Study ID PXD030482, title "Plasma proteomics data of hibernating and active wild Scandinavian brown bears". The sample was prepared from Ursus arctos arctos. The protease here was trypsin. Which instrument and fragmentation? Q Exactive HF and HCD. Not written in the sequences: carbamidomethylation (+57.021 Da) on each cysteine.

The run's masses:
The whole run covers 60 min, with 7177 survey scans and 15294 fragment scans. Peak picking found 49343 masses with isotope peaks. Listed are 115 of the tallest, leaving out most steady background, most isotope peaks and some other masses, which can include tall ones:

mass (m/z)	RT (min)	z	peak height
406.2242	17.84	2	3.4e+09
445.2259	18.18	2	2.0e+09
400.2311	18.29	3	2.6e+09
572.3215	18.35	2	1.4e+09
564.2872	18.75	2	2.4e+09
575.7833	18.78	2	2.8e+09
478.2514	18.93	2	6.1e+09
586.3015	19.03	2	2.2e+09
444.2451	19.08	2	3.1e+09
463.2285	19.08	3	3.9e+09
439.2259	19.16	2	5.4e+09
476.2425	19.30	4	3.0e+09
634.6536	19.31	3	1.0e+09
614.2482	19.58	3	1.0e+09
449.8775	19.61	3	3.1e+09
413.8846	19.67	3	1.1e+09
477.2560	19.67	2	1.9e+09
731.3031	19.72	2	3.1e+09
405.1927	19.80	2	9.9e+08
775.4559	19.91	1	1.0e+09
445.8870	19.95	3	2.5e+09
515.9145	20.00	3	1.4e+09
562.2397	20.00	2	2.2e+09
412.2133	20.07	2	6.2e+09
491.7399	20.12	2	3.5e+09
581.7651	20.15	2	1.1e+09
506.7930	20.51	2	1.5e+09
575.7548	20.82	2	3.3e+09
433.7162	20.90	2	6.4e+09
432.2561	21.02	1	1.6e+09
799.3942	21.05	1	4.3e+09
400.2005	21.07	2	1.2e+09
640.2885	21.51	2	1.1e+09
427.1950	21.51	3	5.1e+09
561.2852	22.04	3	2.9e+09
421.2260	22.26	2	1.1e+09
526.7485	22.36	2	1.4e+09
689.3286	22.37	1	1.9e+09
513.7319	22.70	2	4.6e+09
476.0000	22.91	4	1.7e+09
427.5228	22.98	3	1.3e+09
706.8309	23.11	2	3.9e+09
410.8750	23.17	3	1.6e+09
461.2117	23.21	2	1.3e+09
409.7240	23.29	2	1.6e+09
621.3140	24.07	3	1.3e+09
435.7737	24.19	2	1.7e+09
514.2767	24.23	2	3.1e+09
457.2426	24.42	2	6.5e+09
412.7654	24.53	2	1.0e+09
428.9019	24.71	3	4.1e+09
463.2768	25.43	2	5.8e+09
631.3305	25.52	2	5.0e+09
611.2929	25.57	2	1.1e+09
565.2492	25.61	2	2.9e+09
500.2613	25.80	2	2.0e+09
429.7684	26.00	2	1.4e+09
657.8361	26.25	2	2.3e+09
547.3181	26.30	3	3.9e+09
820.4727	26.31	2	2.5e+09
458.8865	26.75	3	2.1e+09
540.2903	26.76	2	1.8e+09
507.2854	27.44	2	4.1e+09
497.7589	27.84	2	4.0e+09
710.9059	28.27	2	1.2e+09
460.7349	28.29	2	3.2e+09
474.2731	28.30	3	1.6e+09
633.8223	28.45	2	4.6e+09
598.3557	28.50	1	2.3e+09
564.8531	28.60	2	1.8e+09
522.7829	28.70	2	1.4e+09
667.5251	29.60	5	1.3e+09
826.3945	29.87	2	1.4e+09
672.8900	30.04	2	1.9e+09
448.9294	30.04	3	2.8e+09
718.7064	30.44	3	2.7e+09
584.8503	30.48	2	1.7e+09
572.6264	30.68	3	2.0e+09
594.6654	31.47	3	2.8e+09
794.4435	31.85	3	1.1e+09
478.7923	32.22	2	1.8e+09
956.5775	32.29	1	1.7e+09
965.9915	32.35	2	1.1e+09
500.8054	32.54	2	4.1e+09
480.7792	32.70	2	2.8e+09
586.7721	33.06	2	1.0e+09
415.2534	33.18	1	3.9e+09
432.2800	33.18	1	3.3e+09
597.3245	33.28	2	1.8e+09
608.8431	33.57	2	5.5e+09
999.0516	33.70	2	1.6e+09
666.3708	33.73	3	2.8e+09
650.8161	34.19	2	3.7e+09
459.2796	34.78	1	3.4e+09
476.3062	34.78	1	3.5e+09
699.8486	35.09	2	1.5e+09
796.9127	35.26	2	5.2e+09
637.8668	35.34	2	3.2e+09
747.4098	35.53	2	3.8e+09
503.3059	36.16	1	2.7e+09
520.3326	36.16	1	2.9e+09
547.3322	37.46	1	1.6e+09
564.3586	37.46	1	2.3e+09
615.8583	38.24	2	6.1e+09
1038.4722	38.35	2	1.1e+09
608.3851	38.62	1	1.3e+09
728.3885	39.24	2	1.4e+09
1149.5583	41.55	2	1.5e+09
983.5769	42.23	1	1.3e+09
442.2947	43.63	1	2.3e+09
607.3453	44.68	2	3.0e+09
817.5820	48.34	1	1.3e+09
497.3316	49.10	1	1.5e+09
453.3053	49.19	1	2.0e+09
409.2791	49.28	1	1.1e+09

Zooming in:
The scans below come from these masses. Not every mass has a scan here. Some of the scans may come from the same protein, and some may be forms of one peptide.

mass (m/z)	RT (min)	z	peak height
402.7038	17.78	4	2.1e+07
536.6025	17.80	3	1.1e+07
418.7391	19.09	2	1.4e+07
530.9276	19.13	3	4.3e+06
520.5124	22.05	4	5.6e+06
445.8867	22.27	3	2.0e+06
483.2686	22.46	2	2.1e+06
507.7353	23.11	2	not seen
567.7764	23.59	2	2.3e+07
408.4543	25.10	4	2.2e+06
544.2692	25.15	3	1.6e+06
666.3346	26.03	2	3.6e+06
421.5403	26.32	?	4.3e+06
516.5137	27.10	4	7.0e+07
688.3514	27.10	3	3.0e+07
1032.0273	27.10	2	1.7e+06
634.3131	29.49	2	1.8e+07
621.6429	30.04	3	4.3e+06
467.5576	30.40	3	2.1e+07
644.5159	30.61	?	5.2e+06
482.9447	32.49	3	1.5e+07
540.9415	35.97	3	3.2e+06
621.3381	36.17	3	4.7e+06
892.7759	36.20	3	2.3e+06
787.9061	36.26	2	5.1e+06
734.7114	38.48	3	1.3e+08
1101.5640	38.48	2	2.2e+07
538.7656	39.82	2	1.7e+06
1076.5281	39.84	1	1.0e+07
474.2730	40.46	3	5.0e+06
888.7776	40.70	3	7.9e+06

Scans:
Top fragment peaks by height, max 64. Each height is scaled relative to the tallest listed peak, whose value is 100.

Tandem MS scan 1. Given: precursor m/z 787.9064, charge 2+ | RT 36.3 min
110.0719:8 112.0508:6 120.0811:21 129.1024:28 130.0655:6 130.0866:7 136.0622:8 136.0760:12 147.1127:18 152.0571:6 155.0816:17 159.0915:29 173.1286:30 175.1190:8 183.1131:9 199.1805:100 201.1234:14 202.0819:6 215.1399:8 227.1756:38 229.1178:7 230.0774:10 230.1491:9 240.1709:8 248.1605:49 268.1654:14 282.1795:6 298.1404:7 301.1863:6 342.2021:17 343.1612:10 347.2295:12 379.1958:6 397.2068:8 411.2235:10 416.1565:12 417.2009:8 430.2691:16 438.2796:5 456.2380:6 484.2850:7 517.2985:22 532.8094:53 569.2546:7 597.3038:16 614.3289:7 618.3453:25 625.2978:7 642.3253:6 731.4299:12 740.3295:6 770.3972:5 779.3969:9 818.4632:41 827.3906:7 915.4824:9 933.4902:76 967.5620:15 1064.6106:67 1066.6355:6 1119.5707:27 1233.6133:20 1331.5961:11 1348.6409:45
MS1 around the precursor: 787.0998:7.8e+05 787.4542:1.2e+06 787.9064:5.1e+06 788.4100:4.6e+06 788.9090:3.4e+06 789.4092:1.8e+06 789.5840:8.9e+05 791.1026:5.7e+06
Shortlist: {"LLDNWDSLTST(-h2o)VTK": 0.80, "LLDNWDSLTS(-h2o)TVTK": 0.10}
Same sequence; the site is what is uncertain.
From: Apolipoprotein A-I (APOA1, A0A452S0P0, Ursus americanus)
Fragment matches (top candidate): 129.10 -> y1-H2O | 130.09 -> y1-NH3 | 147.11 -> y1 | 159.09 -> immonium W | 173.13 -> internal-SL-CO | 183.11 -> internal-T(-h2o)V | 199.18 -> a2 | 201.12 -> internal-SL | 202.08 -> internal-DN-CO | 215.14 -> internal-LT | 227.18 -> b2 | 229.12 -> internal-LD | 230.08 -> internal-DN | 230.15 -> y2-H2O | 248.16 -> y2 | 342.20 -> b3 | 343.16 -> internal-LDN | 347.23 -> y3 | 416.16 -> internal-DNW | 417.20 -> internal-DSLT | 430.27 -> y4 | 517.30 -> y5 | 614.33 -> a5 | 618.35 -> y6 | 625.30 -> b5-NH3 | 642.33 -> b5 | 731.43 -> y7 | 740.33 -> b6-NH3 | 779.40 -> p-NH3^2 | 818.46 -> y8 | 915.48 -> y9-H2O | 933.49 -> y9 | 1119.57 -> y10 | 1233.61 -> y11 | 1348.64 -> y12

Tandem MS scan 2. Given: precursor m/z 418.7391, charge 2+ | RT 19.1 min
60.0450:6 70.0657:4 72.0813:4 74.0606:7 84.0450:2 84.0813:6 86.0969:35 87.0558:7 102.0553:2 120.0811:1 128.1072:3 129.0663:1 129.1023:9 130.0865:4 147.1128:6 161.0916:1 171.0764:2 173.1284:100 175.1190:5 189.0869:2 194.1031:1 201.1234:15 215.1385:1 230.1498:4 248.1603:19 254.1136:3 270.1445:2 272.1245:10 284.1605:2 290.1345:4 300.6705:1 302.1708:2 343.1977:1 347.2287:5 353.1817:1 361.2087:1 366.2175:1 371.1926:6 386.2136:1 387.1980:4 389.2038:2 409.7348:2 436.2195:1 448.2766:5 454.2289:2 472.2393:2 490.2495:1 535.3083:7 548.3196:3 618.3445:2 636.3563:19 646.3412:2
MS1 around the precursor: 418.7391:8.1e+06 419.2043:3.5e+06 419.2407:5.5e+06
Shortlist: {"SLTSTVTK": 0.99}
From: Apolipoprotein A-I (APOA1, A0A452S0P0, Ursus americanus)
Fragment matches: 60.05 -> a1 | 72.08 -> immonium V | 74.06 -> immonium T | 84.08 -> immonium K-NH3 | 86.10 -> immonium L/I | 129.10 -> y1-H2O | 130.09 -> y1-NH3 | 147.11 -> y1 | 161.09 -> internal-TS-CO | 171.08 -> internal-TS-H2O | 173.13 -> a2 | 189.09 -> internal-TS | 201.12 -> b2 | 215.14 -> internal-LT | 230.15 -> y2-H2O | 248.16 -> y2 | 272.12 -> internal-TST-H2O | 284.16 -> b3-H2O | 290.13 -> internal-TST | 302.17 -> b3 | 347.23 -> y3 | 361.21 -> a4 | 366.22 -> y7-H2O^2 | 371.19 -> b4-H2O | 389.20 -> b4 | 409.73 -> p-H2O^2 | 448.28 -> y4 | 472.24 -> b5-H2O | 490.25 -> b5 | 535.31 -> y5 | 618.34 -> y6-H2O | 636.36 -> y6

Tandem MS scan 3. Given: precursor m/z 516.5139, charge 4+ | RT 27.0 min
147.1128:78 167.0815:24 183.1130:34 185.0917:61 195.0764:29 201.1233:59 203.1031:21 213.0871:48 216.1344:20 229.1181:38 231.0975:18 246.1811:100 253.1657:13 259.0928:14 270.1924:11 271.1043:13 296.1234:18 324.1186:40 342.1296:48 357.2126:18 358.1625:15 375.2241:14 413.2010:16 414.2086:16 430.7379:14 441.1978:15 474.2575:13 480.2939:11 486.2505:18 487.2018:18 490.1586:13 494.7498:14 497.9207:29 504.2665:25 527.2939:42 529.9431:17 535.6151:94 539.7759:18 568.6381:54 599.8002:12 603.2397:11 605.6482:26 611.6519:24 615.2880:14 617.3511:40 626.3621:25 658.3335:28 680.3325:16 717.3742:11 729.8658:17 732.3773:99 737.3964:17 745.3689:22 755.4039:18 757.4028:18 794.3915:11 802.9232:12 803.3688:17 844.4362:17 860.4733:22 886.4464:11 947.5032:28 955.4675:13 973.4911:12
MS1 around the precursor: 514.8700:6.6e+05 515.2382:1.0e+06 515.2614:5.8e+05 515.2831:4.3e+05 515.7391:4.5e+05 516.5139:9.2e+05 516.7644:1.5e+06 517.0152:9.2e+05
Shortlist: {"ETEVLRQEMSKDLEEVK": 0.99}
From: Apolipoprotein A-I (APOA1, A0A452S0P0, Ursus americanus)
Fragment matches: 147.11 -> y1 | 201.12 -> internal-EV-CO | 203.10 -> a2 | 213.09 -> b2-H2O | 216.13 -> internal-SK | 229.12 -> internal-EV | 231.10 -> b2 | 246.18 -> y2 | 259.09 -> internal-EE | 270.19 -> internal-LR | 342.13 -> b3-H2O | 357.21 -> y3-H2O | 358.16 -> internal-DLE | 375.22 -> y3 | 414.21 -> internal-RQE | 430.74 -> y7^2 | 441.20 -> b4-H2O | 474.26 -> y8^2 | 486.25 -> y4-H2O | 487.20 -> internal-DLEE | 497.92 -> y12^3 | 504.27 -> y4 | 527.29 -> internal-LRQE | 535.62 -> y13^3 | 539.78 -> y9^2 | 568.64 -> y14^3 | 611.65 -> y15^3 | 617.35 -> y5 | 732.38 -> y6 | 802.92 -> y13^2 | 860.47 -> y7 | 947.50 -> y8

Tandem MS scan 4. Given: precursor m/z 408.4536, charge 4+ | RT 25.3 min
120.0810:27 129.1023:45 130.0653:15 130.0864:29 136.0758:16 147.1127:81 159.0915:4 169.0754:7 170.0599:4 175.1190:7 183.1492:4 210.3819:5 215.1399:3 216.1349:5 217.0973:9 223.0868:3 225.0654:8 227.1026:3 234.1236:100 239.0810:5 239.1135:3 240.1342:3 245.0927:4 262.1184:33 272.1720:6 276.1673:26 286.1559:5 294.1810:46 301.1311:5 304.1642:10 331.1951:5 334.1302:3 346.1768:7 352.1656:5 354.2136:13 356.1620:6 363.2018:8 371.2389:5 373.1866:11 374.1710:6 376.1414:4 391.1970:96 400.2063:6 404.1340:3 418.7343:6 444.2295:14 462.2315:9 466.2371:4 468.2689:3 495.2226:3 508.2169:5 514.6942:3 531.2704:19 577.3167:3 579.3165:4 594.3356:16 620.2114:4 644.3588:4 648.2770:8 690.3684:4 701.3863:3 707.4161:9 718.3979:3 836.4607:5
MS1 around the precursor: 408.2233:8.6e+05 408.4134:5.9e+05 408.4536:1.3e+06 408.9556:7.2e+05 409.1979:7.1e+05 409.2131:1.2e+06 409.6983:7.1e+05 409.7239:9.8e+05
Shortlist: {"NWHEEVELYRQK": 0.99}
From: Apolipoprotein A-I (APOA1, A0A452S0P0, Ursus americanus)
Fragment matches: 129.10 -> y1-H2O | 130.09 -> y1-NH3 | 136.08 -> immonium Y | 147.11 -> y1 | 159.09 -> immonium W | 301.13 -> b2 | 354.21 -> y5^2 | 418.73 -> y6^2 | 444.23 -> y10^3 | 468.27 -> y7^2 | 495.22 -> internal-HEEV | 594.34 -> y4 | 707.42 -> y5 | 836.46 -> y6

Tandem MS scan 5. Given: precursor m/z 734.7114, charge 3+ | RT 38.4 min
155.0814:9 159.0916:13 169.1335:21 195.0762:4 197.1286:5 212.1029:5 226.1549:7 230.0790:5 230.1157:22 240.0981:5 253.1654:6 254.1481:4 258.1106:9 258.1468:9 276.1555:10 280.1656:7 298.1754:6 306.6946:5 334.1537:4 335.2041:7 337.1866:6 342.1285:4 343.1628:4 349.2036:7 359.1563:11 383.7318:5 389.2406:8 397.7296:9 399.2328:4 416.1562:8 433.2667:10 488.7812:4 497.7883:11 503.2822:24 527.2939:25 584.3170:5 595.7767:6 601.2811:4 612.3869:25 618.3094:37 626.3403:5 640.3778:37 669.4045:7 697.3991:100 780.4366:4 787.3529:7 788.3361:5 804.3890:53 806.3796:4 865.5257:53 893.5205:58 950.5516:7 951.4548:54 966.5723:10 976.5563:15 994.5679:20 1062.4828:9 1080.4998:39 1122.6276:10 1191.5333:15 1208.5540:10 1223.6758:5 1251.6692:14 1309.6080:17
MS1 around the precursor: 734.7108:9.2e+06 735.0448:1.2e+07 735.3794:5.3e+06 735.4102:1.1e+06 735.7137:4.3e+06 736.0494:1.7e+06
Shortlist: {"LREQIGPVTQEFWDNLEK": 0.99}
From: Apolipoprotein A-I (APOA1, A0A452S0P0, Ursus americanus)
Fragment matches: 155.08 -> internal-GP | 159.09 -> immonium W | 169.13 -> internal-PV-CO | 197.13 -> internal-PV | 212.10 -> internal-TQ-H2O | 230.08 -> internal-DN | 230.12 -> internal-TQ | 240.10 -> internal-EQ-H2O | 253.17 -> b2-NH3 | 254.15 -> internal-GPV | 258.11 -> internal-EQ | 258.15 -> y2-H2O | 276.16 -> y2 | 280.17 -> internal-PVT-H2O | 298.18 -> internal-PVT | 334.15 -> internal-FW | 343.16 -> internal-DNL | 349.20 -> b6^2 | 359.16 -> internal-TQE | 389.24 -> y3 | 397.73 -> b7^2 | 399.23 -> b3 | 416.16 -> internal-WDN | 488.78 -> b9-H2O^2 | 497.79 -> b9^2 | 503.28 -> y4 | 527.29 -> b4 | 595.78 -> y9-H2O^2 | 601.28 -> y5-NH3 | 612.39 -> a5 | 618.31 -> y5 | 626.34 -> b11^2 | 640.38 -> b5 | 669.40 -> a6 | 697.40 -> b6 | 804.39 -> y6 | 865.53 -> a8 | 893.52 -> b8 | 951.45 -> y7 | 966.57 -> a9 | 976.56 -> b9-H2O | 994.57 -> b9 | 1062.48 -> y8-H2O | 1080.50 -> y8 | 1122.63 -> b10 | 1191.53 -> y9-NH3 | 1208.55 -> y9 | 1223.68 -> a11 | 1251.67 -> b11 | 1309.61 -> y10

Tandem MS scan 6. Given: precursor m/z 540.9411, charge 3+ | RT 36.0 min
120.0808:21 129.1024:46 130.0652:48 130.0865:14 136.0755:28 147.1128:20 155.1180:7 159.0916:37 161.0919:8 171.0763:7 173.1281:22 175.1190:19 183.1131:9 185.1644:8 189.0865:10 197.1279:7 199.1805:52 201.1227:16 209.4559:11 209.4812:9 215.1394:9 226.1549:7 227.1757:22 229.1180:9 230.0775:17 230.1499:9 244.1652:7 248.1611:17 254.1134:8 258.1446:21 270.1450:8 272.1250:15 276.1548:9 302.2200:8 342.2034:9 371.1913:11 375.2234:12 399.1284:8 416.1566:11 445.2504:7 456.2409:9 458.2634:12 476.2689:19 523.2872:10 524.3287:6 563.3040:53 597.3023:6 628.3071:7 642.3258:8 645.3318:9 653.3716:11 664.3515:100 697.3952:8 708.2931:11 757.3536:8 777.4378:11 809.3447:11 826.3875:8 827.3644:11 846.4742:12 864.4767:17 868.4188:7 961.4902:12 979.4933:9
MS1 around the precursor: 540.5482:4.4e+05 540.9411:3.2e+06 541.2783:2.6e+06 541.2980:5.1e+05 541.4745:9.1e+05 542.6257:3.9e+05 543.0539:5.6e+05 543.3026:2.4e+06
Shortlist: {"LLDNWDSLTSTVT(fo)K": 0.65, "LLDNWDSLTST(fo)VTK": 0.15}
Same sequence; the site is what is uncertain.
From: Apolipoprotein A-I (APOA1, A0A452S0P0, Ursus americanus)
Fragment matches (top candidate): 129.10 -> y1-H2O | 130.09 -> y1-NH3 | 147.11 -> y1 | 159.09 -> immonium W | 161.09 -> internal-TS-CO | 171.08 -> internal-TS-H2O | 173.13 -> internal-SL-CO | 183.11 -> internal-SL-H2O | 189.09 -> internal-TS | 197.13 -> internal-LT-H2O | 199.18 -> a2 | 201.12 -> internal-SL | 215.14 -> internal-LT | 227.18 -> b2 | 229.12 -> internal-LD | 230.08 -> internal-DN | 258.14 -> y2-H2O | 276.15 -> y2 | 342.20 -> b3 | 375.22 -> y3 | 416.16 -> internal-DNW | 456.24 -> b4 | 458.26 -> y4-H2O | 476.27 -> y4 | 563.30 -> y5 | 642.33 -> b5 | 664.35 -> y6 | 757.35 -> b6 | 777.44 -> y7 | 827.36 -> b7-NH3 | 864.48 -> y8 | 961.49 -> y9-H2O | 979.49 -> y9

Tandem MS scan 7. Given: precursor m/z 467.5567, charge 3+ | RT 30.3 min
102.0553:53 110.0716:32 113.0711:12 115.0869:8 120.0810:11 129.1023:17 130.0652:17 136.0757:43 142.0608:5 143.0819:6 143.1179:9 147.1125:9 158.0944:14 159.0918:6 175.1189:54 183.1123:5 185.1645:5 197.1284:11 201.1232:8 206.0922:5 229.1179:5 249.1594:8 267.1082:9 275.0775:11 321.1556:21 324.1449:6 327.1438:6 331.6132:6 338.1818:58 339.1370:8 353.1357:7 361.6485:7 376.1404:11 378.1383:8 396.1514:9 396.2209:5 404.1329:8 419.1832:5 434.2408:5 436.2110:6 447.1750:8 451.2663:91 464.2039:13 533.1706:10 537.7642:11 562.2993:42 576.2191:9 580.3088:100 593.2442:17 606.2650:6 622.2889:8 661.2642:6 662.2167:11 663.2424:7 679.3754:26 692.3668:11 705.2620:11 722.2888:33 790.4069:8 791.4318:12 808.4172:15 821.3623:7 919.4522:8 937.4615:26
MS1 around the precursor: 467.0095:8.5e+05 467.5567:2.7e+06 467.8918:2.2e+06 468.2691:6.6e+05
Shortlist: {"(+26)-NWHEEVELYR": 0.90}
From: Apolipoprotein A-I (APOA1, A0A452S0P0, Ursus americanus)
Fragment matches: 102.06 -> immonium E | 110.07 -> immonium H | 113.07 -> a1 | 136.08 -> immonium Y | 158.09 -> y1-NH3 | 159.09 -> immonium W | 175.12 -> y1 | 201.12 -> internal-EV-CO | 229.12 -> internal-EV | 267.11 -> internal-HE | 321.16 -> y2-NH3 | 324.14 -> internal-WH | 327.14 -> b2 | 338.18 -> y2 | 353.14 -> b5-NH3^2 | 361.65 -> b5^2 | 378.14 -> internal-HEE-H2O | 396.15 -> internal-HEE | 434.24 -> y3-NH3 | 436.21 -> a3 | 447.18 -> b3-NH3 | 451.27 -> y3 | 464.20 -> b3 | 537.76 -> y8^2 | 562.30 -> y4-H2O | 576.22 -> b4-NH3 | 580.31 -> y4 | 593.24 -> b4 | 622.29 -> y9-NH3^2 | 679.38 -> y5 | 705.26 -> b5-NH3 | 722.29 -> b5 | 790.41 -> y6-H2O | 808.42 -> y6 | 821.36 -> b6 | 919.45 -> y7-H2O | 937.46 -> y7

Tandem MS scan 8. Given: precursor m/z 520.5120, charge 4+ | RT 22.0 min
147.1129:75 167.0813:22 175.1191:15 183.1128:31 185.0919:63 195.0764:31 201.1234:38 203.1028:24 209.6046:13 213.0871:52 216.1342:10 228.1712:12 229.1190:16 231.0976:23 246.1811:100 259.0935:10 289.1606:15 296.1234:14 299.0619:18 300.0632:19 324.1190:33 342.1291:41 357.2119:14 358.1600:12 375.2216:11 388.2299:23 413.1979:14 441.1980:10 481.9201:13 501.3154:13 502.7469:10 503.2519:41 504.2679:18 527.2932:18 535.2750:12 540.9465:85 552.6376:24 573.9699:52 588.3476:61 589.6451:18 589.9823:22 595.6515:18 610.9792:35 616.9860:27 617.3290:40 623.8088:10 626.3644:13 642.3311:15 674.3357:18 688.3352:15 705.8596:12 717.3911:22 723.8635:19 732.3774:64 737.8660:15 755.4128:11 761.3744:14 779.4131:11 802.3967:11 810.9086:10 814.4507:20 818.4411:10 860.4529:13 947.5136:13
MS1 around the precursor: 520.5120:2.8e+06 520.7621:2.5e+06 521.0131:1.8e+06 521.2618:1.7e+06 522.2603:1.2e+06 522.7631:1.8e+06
Against scan 3, the neutral mass is about 15.99 Da heavier. The peaks in common include that scan's b2, y1, y2, y3, y4, y6 and y8. Shifted by that mass, divided by the ion's charge: that scan's y12^3 to 503.25, y13^2 to 810.91, y13^3 to 540.95, y14^3 to 573.97, y15^3 to 616.99.
Shortlist: {"ETEVLRQEM(ox)SKDLEEVK": 0.99}
From: Apolipoprotein A-I (APOA1, A0A452S0P0, Ursus americanus)
Fragment matches: 147.11 -> y1 | 201.12 -> internal-EV-CO | 203.10 -> a2 | 213.09 -> b2-H2O | 216.13 -> internal-SK | 228.17 -> y2-H2O | 229.12 -> internal-EV | 231.10 -> b2 | 246.18 -> y2 | 259.09 -> internal-EE | 342.13 -> b3-H2O | 357.21 -> y3-H2O | 358.16 -> internal-DLE | 375.22 -> y3 | 441.20 -> b4-H2O | 503.25 -> y12^3 | 504.27 -> y4 | 527.29 -> internal-LRQE | 540.95 -> y13^3 | 573.97 -> y14^3 | 616.99 -> y15^3 | 674.34 -> b11^2 | 732.38 -> y6 | 802.40 -> y13-NH3^2 | 810.91 -> y13^2 | 860.45 -> y14^2 | 947.51 -> y8

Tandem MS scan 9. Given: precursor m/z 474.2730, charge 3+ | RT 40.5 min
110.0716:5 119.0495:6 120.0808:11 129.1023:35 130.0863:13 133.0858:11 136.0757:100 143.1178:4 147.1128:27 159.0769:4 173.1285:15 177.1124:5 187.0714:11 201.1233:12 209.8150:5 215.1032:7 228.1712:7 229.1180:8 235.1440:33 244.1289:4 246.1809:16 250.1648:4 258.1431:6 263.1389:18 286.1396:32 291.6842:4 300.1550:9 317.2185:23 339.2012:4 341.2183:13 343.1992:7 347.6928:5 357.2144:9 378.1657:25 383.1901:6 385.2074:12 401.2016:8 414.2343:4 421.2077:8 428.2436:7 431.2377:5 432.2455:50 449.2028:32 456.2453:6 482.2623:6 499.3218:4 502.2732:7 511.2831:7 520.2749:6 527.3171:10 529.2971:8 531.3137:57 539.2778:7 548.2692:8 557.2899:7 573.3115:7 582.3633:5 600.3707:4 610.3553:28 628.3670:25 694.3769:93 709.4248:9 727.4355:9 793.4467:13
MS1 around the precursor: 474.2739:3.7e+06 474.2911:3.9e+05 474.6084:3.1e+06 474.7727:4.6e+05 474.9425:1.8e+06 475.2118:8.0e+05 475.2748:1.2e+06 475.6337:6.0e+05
Shortlist: {"VKDLATVYVDAVK": 0.99}
From: Apolipoprotein A-I (APOA1, A0A452S0P0, Ursus americanus)
Fragment matches: 129.10 -> y1-H2O | 130.09 -> y1-NH3 | 136.08 -> immonium Y | 147.11 -> y1 | 159.08 -> internal-DA-CO | 173.13 -> internal-TV-CO | 187.07 -> internal-DA | 201.12 -> internal-TV | 215.10 -> internal-VD | 228.17 -> b2 | 229.12 -> internal-DL | 235.14 -> internal-VY-CO | 244.13 -> internal-KD | 246.18 -> y2 | 263.14 -> internal-VY | 286.14 -> internal-VDA | 300.16 -> internal-DLA | 317.22 -> y3 | 343.20 -> b3 | 347.69 -> y6^2 | 357.21 -> internal-KDL | 378.17 -> internal-YVD | 385.21 -> internal-VDAV | 401.20 -> internal-DLAT | 414.23 -> y4-H2O | 432.25 -> y4 | 449.20 -> internal-YVDA | 499.32 -> a5 | 527.32 -> b5 | 531.31 -> y5 | 600.37 -> a6 | 610.36 -> b6-H2O | 628.37 -> b6 | 694.38 -> y6 | 709.42 -> b7-H2O | 727.44 -> b7 | 793.45 -> y7

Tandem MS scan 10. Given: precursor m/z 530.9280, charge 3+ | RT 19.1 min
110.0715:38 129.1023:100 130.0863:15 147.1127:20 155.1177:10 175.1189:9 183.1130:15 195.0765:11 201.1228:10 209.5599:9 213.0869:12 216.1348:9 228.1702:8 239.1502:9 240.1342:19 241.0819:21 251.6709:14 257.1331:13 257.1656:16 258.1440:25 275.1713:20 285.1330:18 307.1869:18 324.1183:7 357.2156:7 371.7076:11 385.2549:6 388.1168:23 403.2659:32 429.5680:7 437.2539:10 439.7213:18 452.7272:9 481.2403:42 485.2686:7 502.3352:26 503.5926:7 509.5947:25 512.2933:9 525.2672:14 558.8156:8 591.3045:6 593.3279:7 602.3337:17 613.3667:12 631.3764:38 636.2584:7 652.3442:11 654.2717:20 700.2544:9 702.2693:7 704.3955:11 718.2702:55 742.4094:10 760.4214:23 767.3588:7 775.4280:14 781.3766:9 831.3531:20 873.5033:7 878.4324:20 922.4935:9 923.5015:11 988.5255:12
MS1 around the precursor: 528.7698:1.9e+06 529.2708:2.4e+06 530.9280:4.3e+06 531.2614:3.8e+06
Shortlist: {"(pyro)-QEM(ox)SKDLEEVKQK": 0.99}
From: Apolipoprotein A-I (APOA1, A0A452S0P0, Ursus americanus)
Fragment matches: 129.10 -> y1-H2O | 130.09 -> y1-NH3 | 147.11 -> y1 | 213.09 -> a2 | 216.13 -> internal-SK | 228.17 -> internal-VK | 241.08 -> b2 | 251.67 -> y4^2 | 258.14 -> y2-NH3 | 275.17 -> y2 | 307.19 -> y5-H2O^2 | 324.12 -> b3-CH4SO | 357.22 -> internal-KDL | 371.71 -> y6-H2O^2 | 385.25 -> y3-H2O | 388.12 -> b3 | 403.27 -> y3 | 437.25 -> y7^2 | 485.27 -> internal-EVKQ | 502.34 -> y4 | 509.59 -> p-CH4SO^3 | 558.82 -> y9^2 | 593.33 -> y10-H2O^2 | 602.33 -> y10^2 | 613.37 -> y5-H2O | 631.38 -> y5 | 654.27 -> b6-CH4SO | 700.25 -> b6-H2O | 718.27 -> b6 | 742.41 -> y6-H2O | 760.42 -> y6 | 767.36 -> b7-CH4SO | 831.35 -> b7 | 873.50 -> y7 | 988.53 -> y8

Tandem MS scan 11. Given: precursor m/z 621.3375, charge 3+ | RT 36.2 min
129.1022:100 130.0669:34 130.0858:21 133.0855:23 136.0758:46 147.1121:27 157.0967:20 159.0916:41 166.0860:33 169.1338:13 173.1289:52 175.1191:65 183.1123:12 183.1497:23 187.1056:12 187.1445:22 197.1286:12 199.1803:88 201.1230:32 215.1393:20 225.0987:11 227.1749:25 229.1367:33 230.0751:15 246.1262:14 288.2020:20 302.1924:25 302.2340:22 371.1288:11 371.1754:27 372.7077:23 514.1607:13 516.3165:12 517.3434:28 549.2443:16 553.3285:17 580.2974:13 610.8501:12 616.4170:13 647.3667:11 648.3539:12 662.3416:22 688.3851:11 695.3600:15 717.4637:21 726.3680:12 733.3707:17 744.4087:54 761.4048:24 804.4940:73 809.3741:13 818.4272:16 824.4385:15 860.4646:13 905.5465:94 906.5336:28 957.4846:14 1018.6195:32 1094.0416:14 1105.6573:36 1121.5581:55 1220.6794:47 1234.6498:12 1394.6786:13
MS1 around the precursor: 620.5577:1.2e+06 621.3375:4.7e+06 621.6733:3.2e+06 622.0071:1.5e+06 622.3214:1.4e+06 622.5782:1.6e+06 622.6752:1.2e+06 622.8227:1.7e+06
Shortlist: {"LLDNWDSLTSTVTKLR": 0.99}
From: Apolipoprotein A-I (APOA1, A0A452S0P0, Ursus americanus)
Fragment matches: 159.09 -> immonium W | 175.12 -> y1 | 199.18 -> a2 | 227.17 -> b2 | 288.20 -> y2 | 517.34 -> y4 | 553.33 -> y10^2 | 610.85 -> y11^2 | 616.42 -> y5 | 695.36 -> y12-NH3^2 | 717.46 -> y6 | 804.49 -> y7 | 818.43 -> y14^2 | 905.55 -> y8 | 957.48 -> b8 | 1018.62 -> y9 | 1105.66 -> y10 | 1220.68 -> y11

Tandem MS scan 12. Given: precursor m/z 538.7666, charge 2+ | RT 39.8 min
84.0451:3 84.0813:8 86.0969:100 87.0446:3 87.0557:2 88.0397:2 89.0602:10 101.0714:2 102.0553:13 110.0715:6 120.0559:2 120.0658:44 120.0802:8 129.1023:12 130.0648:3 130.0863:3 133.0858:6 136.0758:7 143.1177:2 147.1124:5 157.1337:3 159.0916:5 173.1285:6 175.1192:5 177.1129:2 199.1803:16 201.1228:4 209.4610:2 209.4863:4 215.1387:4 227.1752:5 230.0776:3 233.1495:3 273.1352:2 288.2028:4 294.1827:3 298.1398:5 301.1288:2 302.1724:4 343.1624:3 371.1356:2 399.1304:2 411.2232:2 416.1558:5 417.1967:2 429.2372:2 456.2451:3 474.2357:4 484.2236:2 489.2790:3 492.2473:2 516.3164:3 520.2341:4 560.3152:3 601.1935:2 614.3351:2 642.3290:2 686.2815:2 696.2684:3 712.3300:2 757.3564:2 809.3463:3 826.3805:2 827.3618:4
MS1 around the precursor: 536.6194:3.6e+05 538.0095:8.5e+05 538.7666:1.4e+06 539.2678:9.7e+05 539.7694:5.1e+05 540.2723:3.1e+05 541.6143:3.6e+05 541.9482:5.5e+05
Shortlist: {"LLDNWDSLT": 0.99}
From: Apolipoprotein A-I (APOA1, A0A452S0P0, Ursus americanus)
Fragment matches: 86.10 -> immonium L/I | 87.06 -> immonium N | 88.04 -> immonium D | 102.06 -> y1-H2O | 120.07 -> y1 | 159.09 -> immonium W | 173.13 -> internal-SL-CO | 199.18 -> a2 | 201.12 -> internal-SL | 215.14 -> y2-H2O | 227.18 -> b2 | 230.08 -> internal-DN | 233.15 -> y2 | 273.14 -> internal-NW-CO | 301.13 -> internal-NW | 302.17 -> y3-H2O | 343.16 -> internal-LDN | 416.16 -> internal-DNW | 417.20 -> y4-H2O | 456.25 -> b4 | 642.33 -> b5 | 757.36 -> b6 | 826.38 -> b7-H2O | 827.36 -> b7-NH3

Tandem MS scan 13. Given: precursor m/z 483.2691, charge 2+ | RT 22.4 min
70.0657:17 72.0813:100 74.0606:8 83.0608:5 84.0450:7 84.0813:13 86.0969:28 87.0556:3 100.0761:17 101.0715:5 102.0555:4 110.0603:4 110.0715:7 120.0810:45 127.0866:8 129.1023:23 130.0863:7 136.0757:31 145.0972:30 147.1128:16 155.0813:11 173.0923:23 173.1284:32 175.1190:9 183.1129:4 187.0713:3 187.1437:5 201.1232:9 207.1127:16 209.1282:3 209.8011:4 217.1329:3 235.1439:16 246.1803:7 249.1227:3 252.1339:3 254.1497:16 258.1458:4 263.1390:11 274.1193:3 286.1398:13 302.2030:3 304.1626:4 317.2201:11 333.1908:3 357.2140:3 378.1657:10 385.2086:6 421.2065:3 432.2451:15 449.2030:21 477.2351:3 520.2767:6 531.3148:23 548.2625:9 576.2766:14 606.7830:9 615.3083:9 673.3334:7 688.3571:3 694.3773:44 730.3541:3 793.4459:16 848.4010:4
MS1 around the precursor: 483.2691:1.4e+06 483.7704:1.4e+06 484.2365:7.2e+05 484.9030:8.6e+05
Compared with scan 9, this peptide measures about 455.27 Da lighter. The peaks in common include that scan's y1, y2, y3, y4, y5, y6 and y7. Moved by the same mass: scan 9's b6 to 173.09 (b2 here).
Shortlist: {"ATVYVDAVK": 0.99}
From: Apolipoprotein A-I (APOA1, A0A452S0P0, Ursus americanus)
Fragment matches: 72.08 -> immonium V | 74.06 -> immonium T | 84.08 -> immonium K-NH3 | 129.10 -> y1-H2O | 130.09 -> y1-NH3 | 136.08 -> immonium Y | 145.10 -> a2 | 147.11 -> y1 | 155.08 -> b2-H2O | 173.09 -> b2 | 173.13 -> internal-TV-CO | 183.11 -> internal-TV-H2O | 187.07 -> internal-DA | 201.12 -> internal-TV | 235.14 -> internal-VY-CO | 246.18 -> y2 | 254.15 -> b3-H2O | 263.14 -> internal-VY | 286.14 -> internal-VDA | 317.22 -> y3 | 378.17 -> internal-YVD | 385.21 -> internal-VDAV | 432.25 -> y4 | 449.20 -> internal-YVDA | 477.24 -> internal-VYVD | 531.31 -> y5 | 694.38 -> y6 | 793.45 -> y7

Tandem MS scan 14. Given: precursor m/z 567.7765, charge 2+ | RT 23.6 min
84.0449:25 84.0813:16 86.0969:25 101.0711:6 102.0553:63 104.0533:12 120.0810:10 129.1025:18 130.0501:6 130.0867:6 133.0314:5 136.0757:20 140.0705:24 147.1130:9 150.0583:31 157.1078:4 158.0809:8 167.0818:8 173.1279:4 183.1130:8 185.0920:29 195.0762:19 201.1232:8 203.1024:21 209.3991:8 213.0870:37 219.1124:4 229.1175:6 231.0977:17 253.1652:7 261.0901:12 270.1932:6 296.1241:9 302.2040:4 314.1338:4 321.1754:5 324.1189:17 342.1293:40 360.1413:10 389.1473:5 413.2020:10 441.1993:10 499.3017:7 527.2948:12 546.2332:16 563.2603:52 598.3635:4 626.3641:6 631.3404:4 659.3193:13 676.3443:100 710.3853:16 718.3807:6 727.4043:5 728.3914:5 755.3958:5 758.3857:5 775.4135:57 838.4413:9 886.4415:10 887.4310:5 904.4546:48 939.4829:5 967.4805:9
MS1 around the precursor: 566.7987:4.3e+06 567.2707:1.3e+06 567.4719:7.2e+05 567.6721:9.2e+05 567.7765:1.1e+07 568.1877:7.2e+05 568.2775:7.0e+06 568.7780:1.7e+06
Shortlist: {"ETEVLRQEM": 0.99}
From: Apolipoprotein A-I (APOA1, A0A452S0P0, Ursus americanus)
Fragment matches: 84.04 -> immonium E-H2O | 86.10 -> immonium L/I | 101.07 -> immonium Q | 102.06 -> a1 | 104.05 -> immonium M | 150.06 -> y1 | 201.12 -> internal-EV-CO | 203.10 -> a2 | 213.09 -> b2-H2O | 229.12 -> internal-EV | 231.10 -> b2 | 261.09 -> y2-H2O | 270.19 -> internal-LR | 342.13 -> b3-H2O | 360.14 -> b3 | 389.15 -> y3-H2O | 441.20 -> b4-H2O | 527.29 -> internal-LRQE | 546.23 -> y4-NH3 | 563.26 -> y4 | 659.32 -> y5-NH3 | 676.34 -> y5 | 710.39 -> b6-H2O | 728.39 -> b6 | 758.39 -> y6-NH3 | 775.41 -> y6 | 838.44 -> b7-H2O | 886.44 -> y7-H2O | 887.43 -> y7-NH3 | 904.45 -> y7 | 967.48 -> b8-H2O

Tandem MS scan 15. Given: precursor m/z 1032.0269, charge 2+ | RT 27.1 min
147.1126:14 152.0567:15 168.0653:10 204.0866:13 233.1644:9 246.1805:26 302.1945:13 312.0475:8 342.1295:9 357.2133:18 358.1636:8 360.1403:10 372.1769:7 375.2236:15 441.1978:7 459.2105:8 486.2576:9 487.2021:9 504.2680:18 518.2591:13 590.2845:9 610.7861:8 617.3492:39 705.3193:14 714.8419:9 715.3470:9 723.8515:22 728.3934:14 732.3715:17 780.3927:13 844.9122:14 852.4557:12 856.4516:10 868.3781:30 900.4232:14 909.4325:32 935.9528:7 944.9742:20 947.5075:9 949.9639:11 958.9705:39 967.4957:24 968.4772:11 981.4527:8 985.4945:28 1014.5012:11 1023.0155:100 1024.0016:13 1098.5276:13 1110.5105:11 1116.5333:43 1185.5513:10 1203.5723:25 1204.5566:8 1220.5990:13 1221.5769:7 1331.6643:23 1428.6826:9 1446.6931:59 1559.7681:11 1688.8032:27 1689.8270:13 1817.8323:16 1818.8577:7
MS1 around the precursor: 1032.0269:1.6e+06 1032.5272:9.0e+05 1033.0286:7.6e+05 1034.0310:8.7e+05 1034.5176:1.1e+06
The same neutral mass as scan 3, at another charge and at about the same time. Recurring here: that scan's y1, y2, y3, y4, y5, y6 and y8.
Shortlist: {"ETEVLRQEMSKDLEEVK": 0.90}
From: Apolipoprotein A-I (APOA1, A0A452S0P0, Ursus americanus)
Fragment matches: 147.11 -> y1 | 246.18 -> y2 | 342.13 -> b3-H2O | 357.21 -> y3-H2O | 358.16 -> internal-DLE | 360.14 -> b3 | 372.18 -> internal-LEE | 375.22 -> y3 | 441.20 -> b4-H2O | 459.21 -> b4 | 486.26 -> y4-H2O | 487.20 -> internal-DLEE | 504.27 -> y4 | 617.35 -> y5 | 714.84 -> b12-H2O^2 | 715.35 -> y6-NH3 | 723.85 -> b12^2 | 728.39 -> b6 | 732.37 -> y6 | 780.39 -> b13^2 | 844.91 -> b14^2 | 852.46 -> y14^2 | 856.45 -> b7 | 900.42 -> b15-H2O^2 | 909.43 -> b15^2 | 947.51 -> y8 | 949.96 -> b16-H2O^2 | 958.97 -> b16^2 | 967.50 -> y16^2 | 968.48 -> b8-NH3 | 985.49 -> b8 | 1023.02 -> p-H2O^2 | 1098.53 -> b9-H2O | 1116.53 -> b9 | 1185.55 -> b10-H2O | 1203.57 -> b10 | 1331.66 -> b11 | 1428.68 -> b12-H2O | 1446.69 -> b12 | 1559.77 -> b13 | 1688.80 -> b14 | 1817.83 -> b15

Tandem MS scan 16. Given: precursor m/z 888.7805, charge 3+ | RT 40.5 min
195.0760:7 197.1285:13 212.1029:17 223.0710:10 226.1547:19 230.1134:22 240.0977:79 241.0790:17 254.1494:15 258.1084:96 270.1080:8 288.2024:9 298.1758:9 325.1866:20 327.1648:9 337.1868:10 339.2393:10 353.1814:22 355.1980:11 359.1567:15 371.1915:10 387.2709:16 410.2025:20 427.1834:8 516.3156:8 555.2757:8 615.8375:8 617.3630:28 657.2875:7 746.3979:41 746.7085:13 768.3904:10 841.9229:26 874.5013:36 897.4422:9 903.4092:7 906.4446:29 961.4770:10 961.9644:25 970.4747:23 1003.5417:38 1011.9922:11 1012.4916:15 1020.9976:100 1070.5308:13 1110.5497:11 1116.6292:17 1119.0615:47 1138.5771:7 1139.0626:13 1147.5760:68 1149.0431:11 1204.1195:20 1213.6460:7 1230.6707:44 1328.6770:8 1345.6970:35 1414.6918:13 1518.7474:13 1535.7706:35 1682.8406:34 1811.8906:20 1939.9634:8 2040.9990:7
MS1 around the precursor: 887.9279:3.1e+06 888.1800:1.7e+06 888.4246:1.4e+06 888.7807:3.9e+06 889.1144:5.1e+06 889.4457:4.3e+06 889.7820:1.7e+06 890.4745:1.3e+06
Shortlist: {"EQIGPVTQEFW(kyn)DNLEKETEVLR": 0.90}
From: Apolipoprotein A-I (APOA1, A0A452S0P0, Ursus americanus)
Fragment matches: 197.13 -> internal-PV | 230.11 -> a2 | 240.10 -> b2-H2O | 241.08 -> b2-NH3 | 254.15 -> internal-GPV | 258.11 -> b2 | 288.20 -> y2 | 298.18 -> internal-PVT | 353.18 -> b3-H2O | 355.20 -> internal-GPVT | 359.16 -> internal-TQE | 371.19 -> b3 | 387.27 -> y3 | 410.20 -> b4-H2O | 516.32 -> y4 | 555.28 -> internal-PVTQE | 615.84 -> y10^2 | 617.36 -> y5 | 746.40 -> y6 | 768.39 -> y12^2 | 841.92 -> y13^2 | 874.50 -> y7 | 897.44 -> y14-H2O^2 | 906.44 -> y14^2 | 961.48 -> y15-H2O^2 | 961.96 -> y15-NH3^2 | 970.47 -> y15^2 | 1003.54 -> y8 | 1011.99 -> y16-H2O^2 | 1012.49 -> y16-NH3^2 | 1021.00 -> y16^2 | 1070.53 -> y17^2 | 1110.55 -> y18-NH3^2 | 1116.63 -> y9 | 1119.06 -> y18^2 | 1138.58 -> y19-H2O^2 | 1139.06 -> y19-NH3^2 | 1147.58 -> y19^2 | 1204.12 -> y20^2 | 1213.65 -> y10-NH3 | 1230.67 -> y10 | 1328.68 -> y11-NH3 | 1345.70 -> y11 | 1518.75 -> y12-NH3 | 1535.77 -> y12 | 1682.84 -> y13 | 1811.89 -> y14 | 2041.00 -> y16

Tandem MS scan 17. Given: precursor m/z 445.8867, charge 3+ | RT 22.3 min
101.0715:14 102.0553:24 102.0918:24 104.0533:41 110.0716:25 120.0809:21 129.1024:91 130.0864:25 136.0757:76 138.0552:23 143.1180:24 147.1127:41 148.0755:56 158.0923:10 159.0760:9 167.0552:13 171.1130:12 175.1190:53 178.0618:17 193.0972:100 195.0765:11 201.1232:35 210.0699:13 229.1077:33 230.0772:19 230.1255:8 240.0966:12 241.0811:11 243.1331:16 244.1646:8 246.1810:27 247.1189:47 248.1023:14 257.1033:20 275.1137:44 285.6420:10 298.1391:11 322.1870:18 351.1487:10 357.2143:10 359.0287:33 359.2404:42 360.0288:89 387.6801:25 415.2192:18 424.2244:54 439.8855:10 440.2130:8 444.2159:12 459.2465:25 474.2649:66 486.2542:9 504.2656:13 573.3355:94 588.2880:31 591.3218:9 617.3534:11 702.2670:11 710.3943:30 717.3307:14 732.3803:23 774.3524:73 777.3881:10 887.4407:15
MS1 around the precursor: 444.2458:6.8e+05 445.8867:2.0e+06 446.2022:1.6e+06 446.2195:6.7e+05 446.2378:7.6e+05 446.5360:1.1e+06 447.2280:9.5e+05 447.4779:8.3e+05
Against scan 3, this peptide measures about 727.39 Da lighter. The peaks in common include that scan's y1, y2, y4, y5, y6 and y8^2.
Shortlist: {"QEMSKDLEEVK": 0.99}
From: Apolipoprotein A-I (APOA1, A0A452S0P0, Ursus americanus)
Fragment matches: 101.07 -> a1 | 102.06 -> immonium E | 104.05 -> immonium M | 129.10 -> y1-H2O | 130.09 -> y1-NH3 | 147.11 -> y1 | 240.10 -> b2-H2O | 241.08 -> b2-NH3 | 246.18 -> y2 | 351.15 -> b6-H2O^2 | 357.21 -> y3-H2O | 439.89 -> p-H2O^3 | 440.21 -> p-NH3^3 | 474.26 -> y8^2 | 486.25 -> y4-H2O | 504.27 -> y4 | 617.35 -> y5 | 702.27 -> b6-NH3 | 732.38 -> y6

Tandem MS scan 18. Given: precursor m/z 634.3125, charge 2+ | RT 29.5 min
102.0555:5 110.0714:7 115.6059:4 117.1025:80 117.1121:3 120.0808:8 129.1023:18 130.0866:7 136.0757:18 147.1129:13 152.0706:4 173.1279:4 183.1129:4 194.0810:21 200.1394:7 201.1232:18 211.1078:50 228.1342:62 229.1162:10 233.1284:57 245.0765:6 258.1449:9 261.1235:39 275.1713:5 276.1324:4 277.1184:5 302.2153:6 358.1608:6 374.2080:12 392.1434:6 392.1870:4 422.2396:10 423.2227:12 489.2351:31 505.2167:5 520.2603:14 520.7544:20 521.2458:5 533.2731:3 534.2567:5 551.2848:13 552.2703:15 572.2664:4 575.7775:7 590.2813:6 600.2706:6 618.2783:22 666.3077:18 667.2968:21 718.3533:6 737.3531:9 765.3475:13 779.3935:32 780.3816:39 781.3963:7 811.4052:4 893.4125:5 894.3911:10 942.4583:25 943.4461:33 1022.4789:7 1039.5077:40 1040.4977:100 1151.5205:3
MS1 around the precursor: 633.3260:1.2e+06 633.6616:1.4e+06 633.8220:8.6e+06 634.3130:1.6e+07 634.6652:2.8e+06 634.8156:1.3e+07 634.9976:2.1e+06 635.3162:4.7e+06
Shortlist: {"VQPYLDEFQ(deam)K": 0.35}
From: Apolipoprotein A-I (APOA1, A0A452S0P0, Ursus americanus), if the peptide is right
Fragment matches: 102.06 -> immonium E | 120.08 -> immonium F | 129.10 -> y1-H2O | 130.09 -> y1-NH3 | 136.08 -> immonium Y | 147.11 -> y1 | 200.14 -> a2 | 211.11 -> b2-NH3 | 228.13 -> b2 | 233.13 -> internal-PY-CO | 245.08 -> internal-DE | 258.14 -> y2-H2O | 261.12 -> internal-PY | 277.12 -> internal-EF | 358.16 -> internal-LDE | 374.21 -> internal-PYL | 392.19 -> internal-YLD | 423.22 -> y3 | 489.24 -> internal-PYLD | 520.75 -> y8^2 | 534.26 -> y4-H2O | 552.27 -> y4 | 575.78 -> y9-H2O^2 | 618.28 -> internal-PYLDE | 667.30 -> y5 | 765.35 -> internal-PYLDEF | 780.38 -> y6 | 943.45 -> y7 | 1022.48 -> y8-H2O | 1040.50 -> y8 | 1151.52 -> y9-NH3

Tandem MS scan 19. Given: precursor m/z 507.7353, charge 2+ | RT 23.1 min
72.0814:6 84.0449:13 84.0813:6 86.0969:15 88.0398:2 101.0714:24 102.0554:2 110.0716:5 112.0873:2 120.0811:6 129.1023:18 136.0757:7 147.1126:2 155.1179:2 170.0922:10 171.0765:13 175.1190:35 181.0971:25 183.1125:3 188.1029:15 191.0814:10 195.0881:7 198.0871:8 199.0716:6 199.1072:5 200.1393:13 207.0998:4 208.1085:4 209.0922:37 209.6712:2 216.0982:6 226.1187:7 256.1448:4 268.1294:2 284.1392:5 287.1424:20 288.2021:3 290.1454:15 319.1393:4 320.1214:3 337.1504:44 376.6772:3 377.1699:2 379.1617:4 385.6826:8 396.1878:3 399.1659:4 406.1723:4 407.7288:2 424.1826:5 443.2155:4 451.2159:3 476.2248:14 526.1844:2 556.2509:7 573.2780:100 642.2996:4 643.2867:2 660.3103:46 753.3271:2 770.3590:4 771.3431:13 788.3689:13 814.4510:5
Shortlist: {"EPQSPWDR": 0.99}
From: Apolipoprotein A-I (APOA1, A0A452S0P0, Ursus americanus)
Fragment matches: 84.04 -> immonium E-H2O | 88.04 -> immonium D | 101.07 -> immonium Q | 102.06 -> a1 | 112.09 -> immonium R-NH3 | 175.12 -> y1 | 188.10 -> internal-QS-CO | 198.09 -> internal-QS-H2O | 199.11 -> a2 | 209.09 -> b2-H2O | 216.10 -> internal-QS | 226.12 -> internal-PQ | 256.14 -> internal-PW-CO | 284.14 -> internal-PW | 287.14 -> y4^2 | 290.15 -> y2 | 337.15 -> b3-H2O | 385.68 -> y6-H2O^2 | 399.17 -> internal-PWD | 424.18 -> b4-H2O | 443.22 -> y7^2 | 476.22 -> y3 | 556.25 -> y4-NH3 | 573.28 -> y4 | 642.30 -> y5-H2O | 643.29 -> y5-NH3 | 660.31 -> y5 | 770.36 -> y6-H2O | 771.34 -> y6-NH3 | 788.37 -> y6

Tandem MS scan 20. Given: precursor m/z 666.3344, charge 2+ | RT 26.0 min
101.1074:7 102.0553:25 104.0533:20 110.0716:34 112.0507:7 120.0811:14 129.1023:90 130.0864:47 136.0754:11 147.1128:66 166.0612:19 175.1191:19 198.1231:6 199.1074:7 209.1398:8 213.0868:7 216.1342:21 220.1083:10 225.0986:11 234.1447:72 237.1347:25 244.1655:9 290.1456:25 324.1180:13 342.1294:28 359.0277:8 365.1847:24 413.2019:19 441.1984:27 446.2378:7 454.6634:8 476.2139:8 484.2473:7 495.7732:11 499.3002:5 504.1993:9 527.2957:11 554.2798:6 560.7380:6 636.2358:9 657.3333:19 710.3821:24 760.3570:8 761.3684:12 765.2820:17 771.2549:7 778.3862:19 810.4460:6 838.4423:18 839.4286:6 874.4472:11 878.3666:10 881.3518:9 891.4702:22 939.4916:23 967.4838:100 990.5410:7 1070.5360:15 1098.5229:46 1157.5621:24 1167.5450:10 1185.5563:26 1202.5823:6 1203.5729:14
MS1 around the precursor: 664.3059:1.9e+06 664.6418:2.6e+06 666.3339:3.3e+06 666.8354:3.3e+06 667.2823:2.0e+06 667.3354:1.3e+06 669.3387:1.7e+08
Shortlist: {"ET(-h2o)EVLRQEMSK": 0.40, "ETE(-h2o)VLRQEMSK": 0.30, "E(-h2o)TEVLRQEMSK": 0.20}
Same sequence; the site is what is uncertain.
From: Apolipoprotein A-I (APOA1, A0A452S0P0, Ursus americanus)
Fragment matches (top candidate): 101.11 -> immonium K | 102.06 -> a1 | 104.05 -> immonium M | 129.10 -> y1-H2O | 130.09 -> y1-NH3 | 147.11 -> y1 | 213.09 -> b2 | 216.13 -> y2-H2O | 234.14 -> y2 | 324.12 -> b3-H2O | 342.13 -> b3 | 365.18 -> y3 | 413.20 -> a4 | 441.20 -> b4 | 446.24 -> y7^2 | 476.21 -> y4-H2O | 484.25 -> b8^2 | 495.77 -> y8^2 | 527.30 -> internal-LRQE | 554.28 -> b5 | 657.33 -> p-H2O^2 | 710.38 -> b6 | 778.39 -> y6 | 810.45 -> a7 | 838.44 -> b7 | 874.45 -> y7-NH3 | 891.47 -> y7 | 939.49 -> a8 | 967.48 -> b8 | 990.54 -> y8 | 1070.54 -> a9 | 1098.52 -> b9 | 1157.56 -> a10 | 1167.55 -> b10-H2O | 1185.56 -> b10

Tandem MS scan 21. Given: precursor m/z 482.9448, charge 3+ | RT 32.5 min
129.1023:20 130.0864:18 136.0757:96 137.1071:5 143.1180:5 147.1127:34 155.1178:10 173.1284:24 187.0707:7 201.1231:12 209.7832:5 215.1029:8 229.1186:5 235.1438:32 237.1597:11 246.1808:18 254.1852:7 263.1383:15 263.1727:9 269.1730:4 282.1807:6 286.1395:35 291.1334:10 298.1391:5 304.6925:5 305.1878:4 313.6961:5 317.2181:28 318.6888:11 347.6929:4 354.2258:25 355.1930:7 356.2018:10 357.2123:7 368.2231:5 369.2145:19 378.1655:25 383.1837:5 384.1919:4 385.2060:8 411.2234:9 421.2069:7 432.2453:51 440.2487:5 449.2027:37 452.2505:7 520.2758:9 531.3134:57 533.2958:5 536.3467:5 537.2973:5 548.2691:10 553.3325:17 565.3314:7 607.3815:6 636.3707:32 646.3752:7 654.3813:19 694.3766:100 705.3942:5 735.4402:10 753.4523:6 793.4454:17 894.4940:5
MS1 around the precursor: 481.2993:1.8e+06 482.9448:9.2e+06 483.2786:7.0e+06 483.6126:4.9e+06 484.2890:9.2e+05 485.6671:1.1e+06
Against scan 9, this peptide measures about 26.02 Da heavier. The peaks in common include that scan's y1, y2, y3, y4, y5, y6, y6^2 and y7. Shifted by that mass: scan 9's b2 to 254.19, b3 to 369.21, b5 to 553.33, b6 to 654.38, b7 to 753.45.
Shortlist: {"(+26)-VKDLATVYVDAVK": 0.80}
From: Apolipoprotein A-I (APOA1, A0A452S0P0, Ursus americanus), if the peptide is right
Fragment matches: 129.10 -> y1-H2O | 130.09 -> y1-NH3 | 136.08 -> immonium Y | 147.11 -> y1 | 173.13 -> internal-TV-CO | 187.07 -> internal-DA | 201.12 -> internal-TV | 215.10 -> internal-VD | 229.12 -> internal-DL | 235.14 -> internal-VY-CO | 237.16 -> b2-NH3 | 246.18 -> y2 | 254.19 -> b2 | 263.14 -> internal-VY | 286.14 -> internal-VDA | 317.22 -> y3 | 318.69 -> b6-H2O^2 | 347.69 -> y6^2 | 357.21 -> internal-KDL | 368.22 -> b7-H2O^2 | 369.21 -> b3 | 378.17 -> internal-YVD | 385.21 -> internal-VDAV | 432.25 -> y4 | 449.20 -> internal-YVDA | 531.31 -> y5 | 553.33 -> b5 | 636.37 -> b6-H2O | 654.38 -> b6 | 694.38 -> y6 | 735.44 -> b7-H2O | 753.45 -> b7 | 793.45 -> y7 | 894.49 -> y8

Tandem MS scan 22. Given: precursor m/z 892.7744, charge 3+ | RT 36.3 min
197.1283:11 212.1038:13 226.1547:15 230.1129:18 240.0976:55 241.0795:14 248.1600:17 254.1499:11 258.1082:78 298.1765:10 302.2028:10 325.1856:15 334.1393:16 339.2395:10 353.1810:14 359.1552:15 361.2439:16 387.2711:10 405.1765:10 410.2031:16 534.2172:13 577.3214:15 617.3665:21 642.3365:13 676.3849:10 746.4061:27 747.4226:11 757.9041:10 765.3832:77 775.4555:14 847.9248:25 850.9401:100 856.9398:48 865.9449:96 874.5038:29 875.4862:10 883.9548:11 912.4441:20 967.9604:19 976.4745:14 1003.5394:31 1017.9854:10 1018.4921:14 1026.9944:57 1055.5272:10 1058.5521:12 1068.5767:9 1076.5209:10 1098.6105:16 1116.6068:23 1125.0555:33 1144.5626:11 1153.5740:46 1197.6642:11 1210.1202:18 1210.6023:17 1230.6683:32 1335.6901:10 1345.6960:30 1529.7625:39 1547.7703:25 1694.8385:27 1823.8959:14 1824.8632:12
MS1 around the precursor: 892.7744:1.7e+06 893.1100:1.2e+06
Against scan 16, the neutral mass is about 11.98 Da heavier. Shared peaks include that scan's b2, y3, y5, y6, y7, y8, y10 and y11. Shifted by that mass, divided by the ion's charge: that scan's y12 to 1547.77, y13 to 1694.84, y13^2 to 847.92, y14 to 1823.90, y14^2 to 912.44.
Shortlist: {"EQIGPVTQEFW(ox)DNLEKETEVLR": 0.90}
From: Apolipoprotein A-I (APOA1, A0A452S0P0, Ursus americanus)
Fragment matches: 197.13 -> internal-PV | 230.11 -> a2 | 240.10 -> b2-H2O | 241.08 -> b2-NH3 | 254.15 -> internal-GPV | 258.11 -> b2 | 298.18 -> internal-PVT | 353.18 -> b3-H2O | 359.16 -> internal-TQE | 387.27 -> y3 | 405.18 -> internal-QEF | 410.20 -> b4-H2O | 617.37 -> y5 | 746.41 -> y6 | 765.38 -> y12-H2O^2 | 847.92 -> y13^2 | 874.50 -> y7 | 912.44 -> y14^2 | 967.96 -> y15-NH3^2 | 976.47 -> y15^2 | 1003.54 -> y8 | 1017.99 -> y16-H2O^2 | 1018.49 -> y16-NH3^2 | 1026.99 -> y16^2 | 1076.52 -> y17^2 | 1098.61 -> y9-H2O | 1125.06 -> y18^2 | 1144.56 -> y19-H2O^2 | 1153.57 -> y19^2 | 1210.12 -> y20^2 | 1230.67 -> y10 | 1345.70 -> y11 | 1529.76 -> y12-H2O | 1547.77 -> y12 | 1694.84 -> y13 | 1823.90 -> y14

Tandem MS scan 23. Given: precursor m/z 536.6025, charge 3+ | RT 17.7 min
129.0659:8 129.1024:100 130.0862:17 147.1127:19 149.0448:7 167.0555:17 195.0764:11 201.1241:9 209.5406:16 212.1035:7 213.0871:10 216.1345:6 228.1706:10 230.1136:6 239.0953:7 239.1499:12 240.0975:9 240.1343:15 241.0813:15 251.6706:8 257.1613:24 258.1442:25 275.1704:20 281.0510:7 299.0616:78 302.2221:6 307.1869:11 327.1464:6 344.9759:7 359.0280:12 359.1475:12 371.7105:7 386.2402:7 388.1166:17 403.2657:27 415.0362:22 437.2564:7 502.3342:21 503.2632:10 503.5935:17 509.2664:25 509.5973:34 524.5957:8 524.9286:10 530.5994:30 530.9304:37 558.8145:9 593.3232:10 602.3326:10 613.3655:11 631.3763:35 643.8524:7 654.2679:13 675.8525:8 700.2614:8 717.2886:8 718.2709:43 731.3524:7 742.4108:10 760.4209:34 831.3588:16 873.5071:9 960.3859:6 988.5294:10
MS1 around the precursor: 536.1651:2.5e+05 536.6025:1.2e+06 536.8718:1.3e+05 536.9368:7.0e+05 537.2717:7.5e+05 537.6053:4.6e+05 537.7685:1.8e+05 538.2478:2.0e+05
Against scan 10, the neutral mass is about 17.02 Da heavier. The peaks in common include that scan's y4^2, y5, y6, y7, y7^2, y8, y9^2 and y10^2.
Shortlist: {"QEM(ox)SKDLEEVKQK": 0.99}
From: Apolipoprotein A-I (APOA1, A0A452S0P0, Ursus americanus)
Fragment matches: 129.10 -> y1-H2O | 130.09 -> y1-NH3 | 147.11 -> y1 | 216.13 -> internal-SK | 228.17 -> internal-VK | 230.11 -> a2 | 240.10 -> b2-H2O | 241.08 -> b2-NH3 | 251.67 -> y4^2 | 257.16 -> y2-H2O | 258.14 -> y2-NH3 | 275.17 -> y2 | 307.19 -> y5-H2O^2 | 359.15 -> b6-H2O^2 | 371.71 -> y6-H2O^2 | 386.24 -> y3-NH3 | 388.12 -> b3-NH3 | 403.27 -> y3 | 437.26 -> y7^2 | 502.33 -> y4 | 530.60 -> p-H2O^3 | 530.93 -> p-NH3^3 | 558.81 -> y9^2 | 593.32 -> y10-H2O^2 | 602.33 -> y10^2 | 613.37 -> y5-H2O | 631.38 -> y5 | 643.85 -> y11-CH4SO^2 | 675.85 -> y11^2 | 717.29 -> b6-H2O | 718.27 -> b6-NH3 | 731.35 -> b12^2 | 742.41 -> y6-H2O | 760.42 -> y6 | 831.36 -> b7-NH3 | 873.51 -> y7 | 988.53 -> y8

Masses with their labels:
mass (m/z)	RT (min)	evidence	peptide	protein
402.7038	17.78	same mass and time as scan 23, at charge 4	QEM(ox)SKDLEEVKQK	APOA1
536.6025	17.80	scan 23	QEM(ox)SKDLEEVKQK	APOA1
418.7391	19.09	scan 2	SLTSTVTK	APOA1
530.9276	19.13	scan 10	(pyro)-QEM(ox)SKDLEEVKQK	APOA1
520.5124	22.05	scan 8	ETEVLRQEM(ox)SKDLEEVK	APOA1
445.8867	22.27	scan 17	QEMSKDLEEVK	APOA1
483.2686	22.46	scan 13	ATVYVDAVK	APOA1
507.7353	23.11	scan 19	EPQSPWDR	APOA1
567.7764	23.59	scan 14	ETEVLRQEM	APOA1
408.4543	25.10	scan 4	NWHEEVELYRQK	APOA1
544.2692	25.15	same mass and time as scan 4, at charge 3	NWHEEVELYRQK	APOA1
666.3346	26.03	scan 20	ET(-h2o)EVLRQEMSK (site uncertain)	APOA1
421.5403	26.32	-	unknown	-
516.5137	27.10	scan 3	ETEVLRQEMSKDLEEVK	APOA1
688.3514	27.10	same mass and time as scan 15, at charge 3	ETEVLRQEMSKDLEEVK	APOA1
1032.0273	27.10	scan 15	ETEVLRQEMSKDLEEVK	APOA1
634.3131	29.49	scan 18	VQPYLDEFQ(deam)K (only a guess)	APOA1, if the peptide is right
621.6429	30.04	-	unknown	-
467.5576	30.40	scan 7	(+26)-NWHEEVELYR	APOA1
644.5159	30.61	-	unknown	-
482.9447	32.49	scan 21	(+26)-VKDLATVYVDAVK (uncertain)	APOA1, if the peptide is right
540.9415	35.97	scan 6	LLDNWDSLTSTVT(fo)K (site uncertain)	APOA1
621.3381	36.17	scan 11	LLDNWDSLTSTVTKLR	APOA1
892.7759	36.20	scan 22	EQIGPVTQEFW(ox)DNLEKETEVLR	APOA1
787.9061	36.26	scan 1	LLDNWDSLTST(-h2o)VTK (site uncertain)	APOA1
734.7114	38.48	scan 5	LREQIGPVTQEFWDNLEK	APOA1
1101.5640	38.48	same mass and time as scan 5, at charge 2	LREQIGPVTQEFWDNLEK	APOA1
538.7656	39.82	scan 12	LLDNWDSLT	APOA1
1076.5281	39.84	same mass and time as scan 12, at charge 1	LLDNWDSLT	APOA1
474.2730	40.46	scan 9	VKDLATVYVDAVK	APOA1
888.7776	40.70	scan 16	EQIGPVTQEFW(kyn)DNLEKETEVLR	APOA1

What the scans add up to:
- Scans 1, 2, 3, 4, 5, 6, 7, 8, 9, 10, 11, 12, 13, 14, 15, 16, 17, 19, 20, 22 and 23: 16 peptides of Apolipoprotein A-I (APOA1, A0A452S0P0, Ursus americanus). These scans cover residues 26-46, 69-119 and 130-141 of its 266 residues. Scans 18 and 21 may belong here too.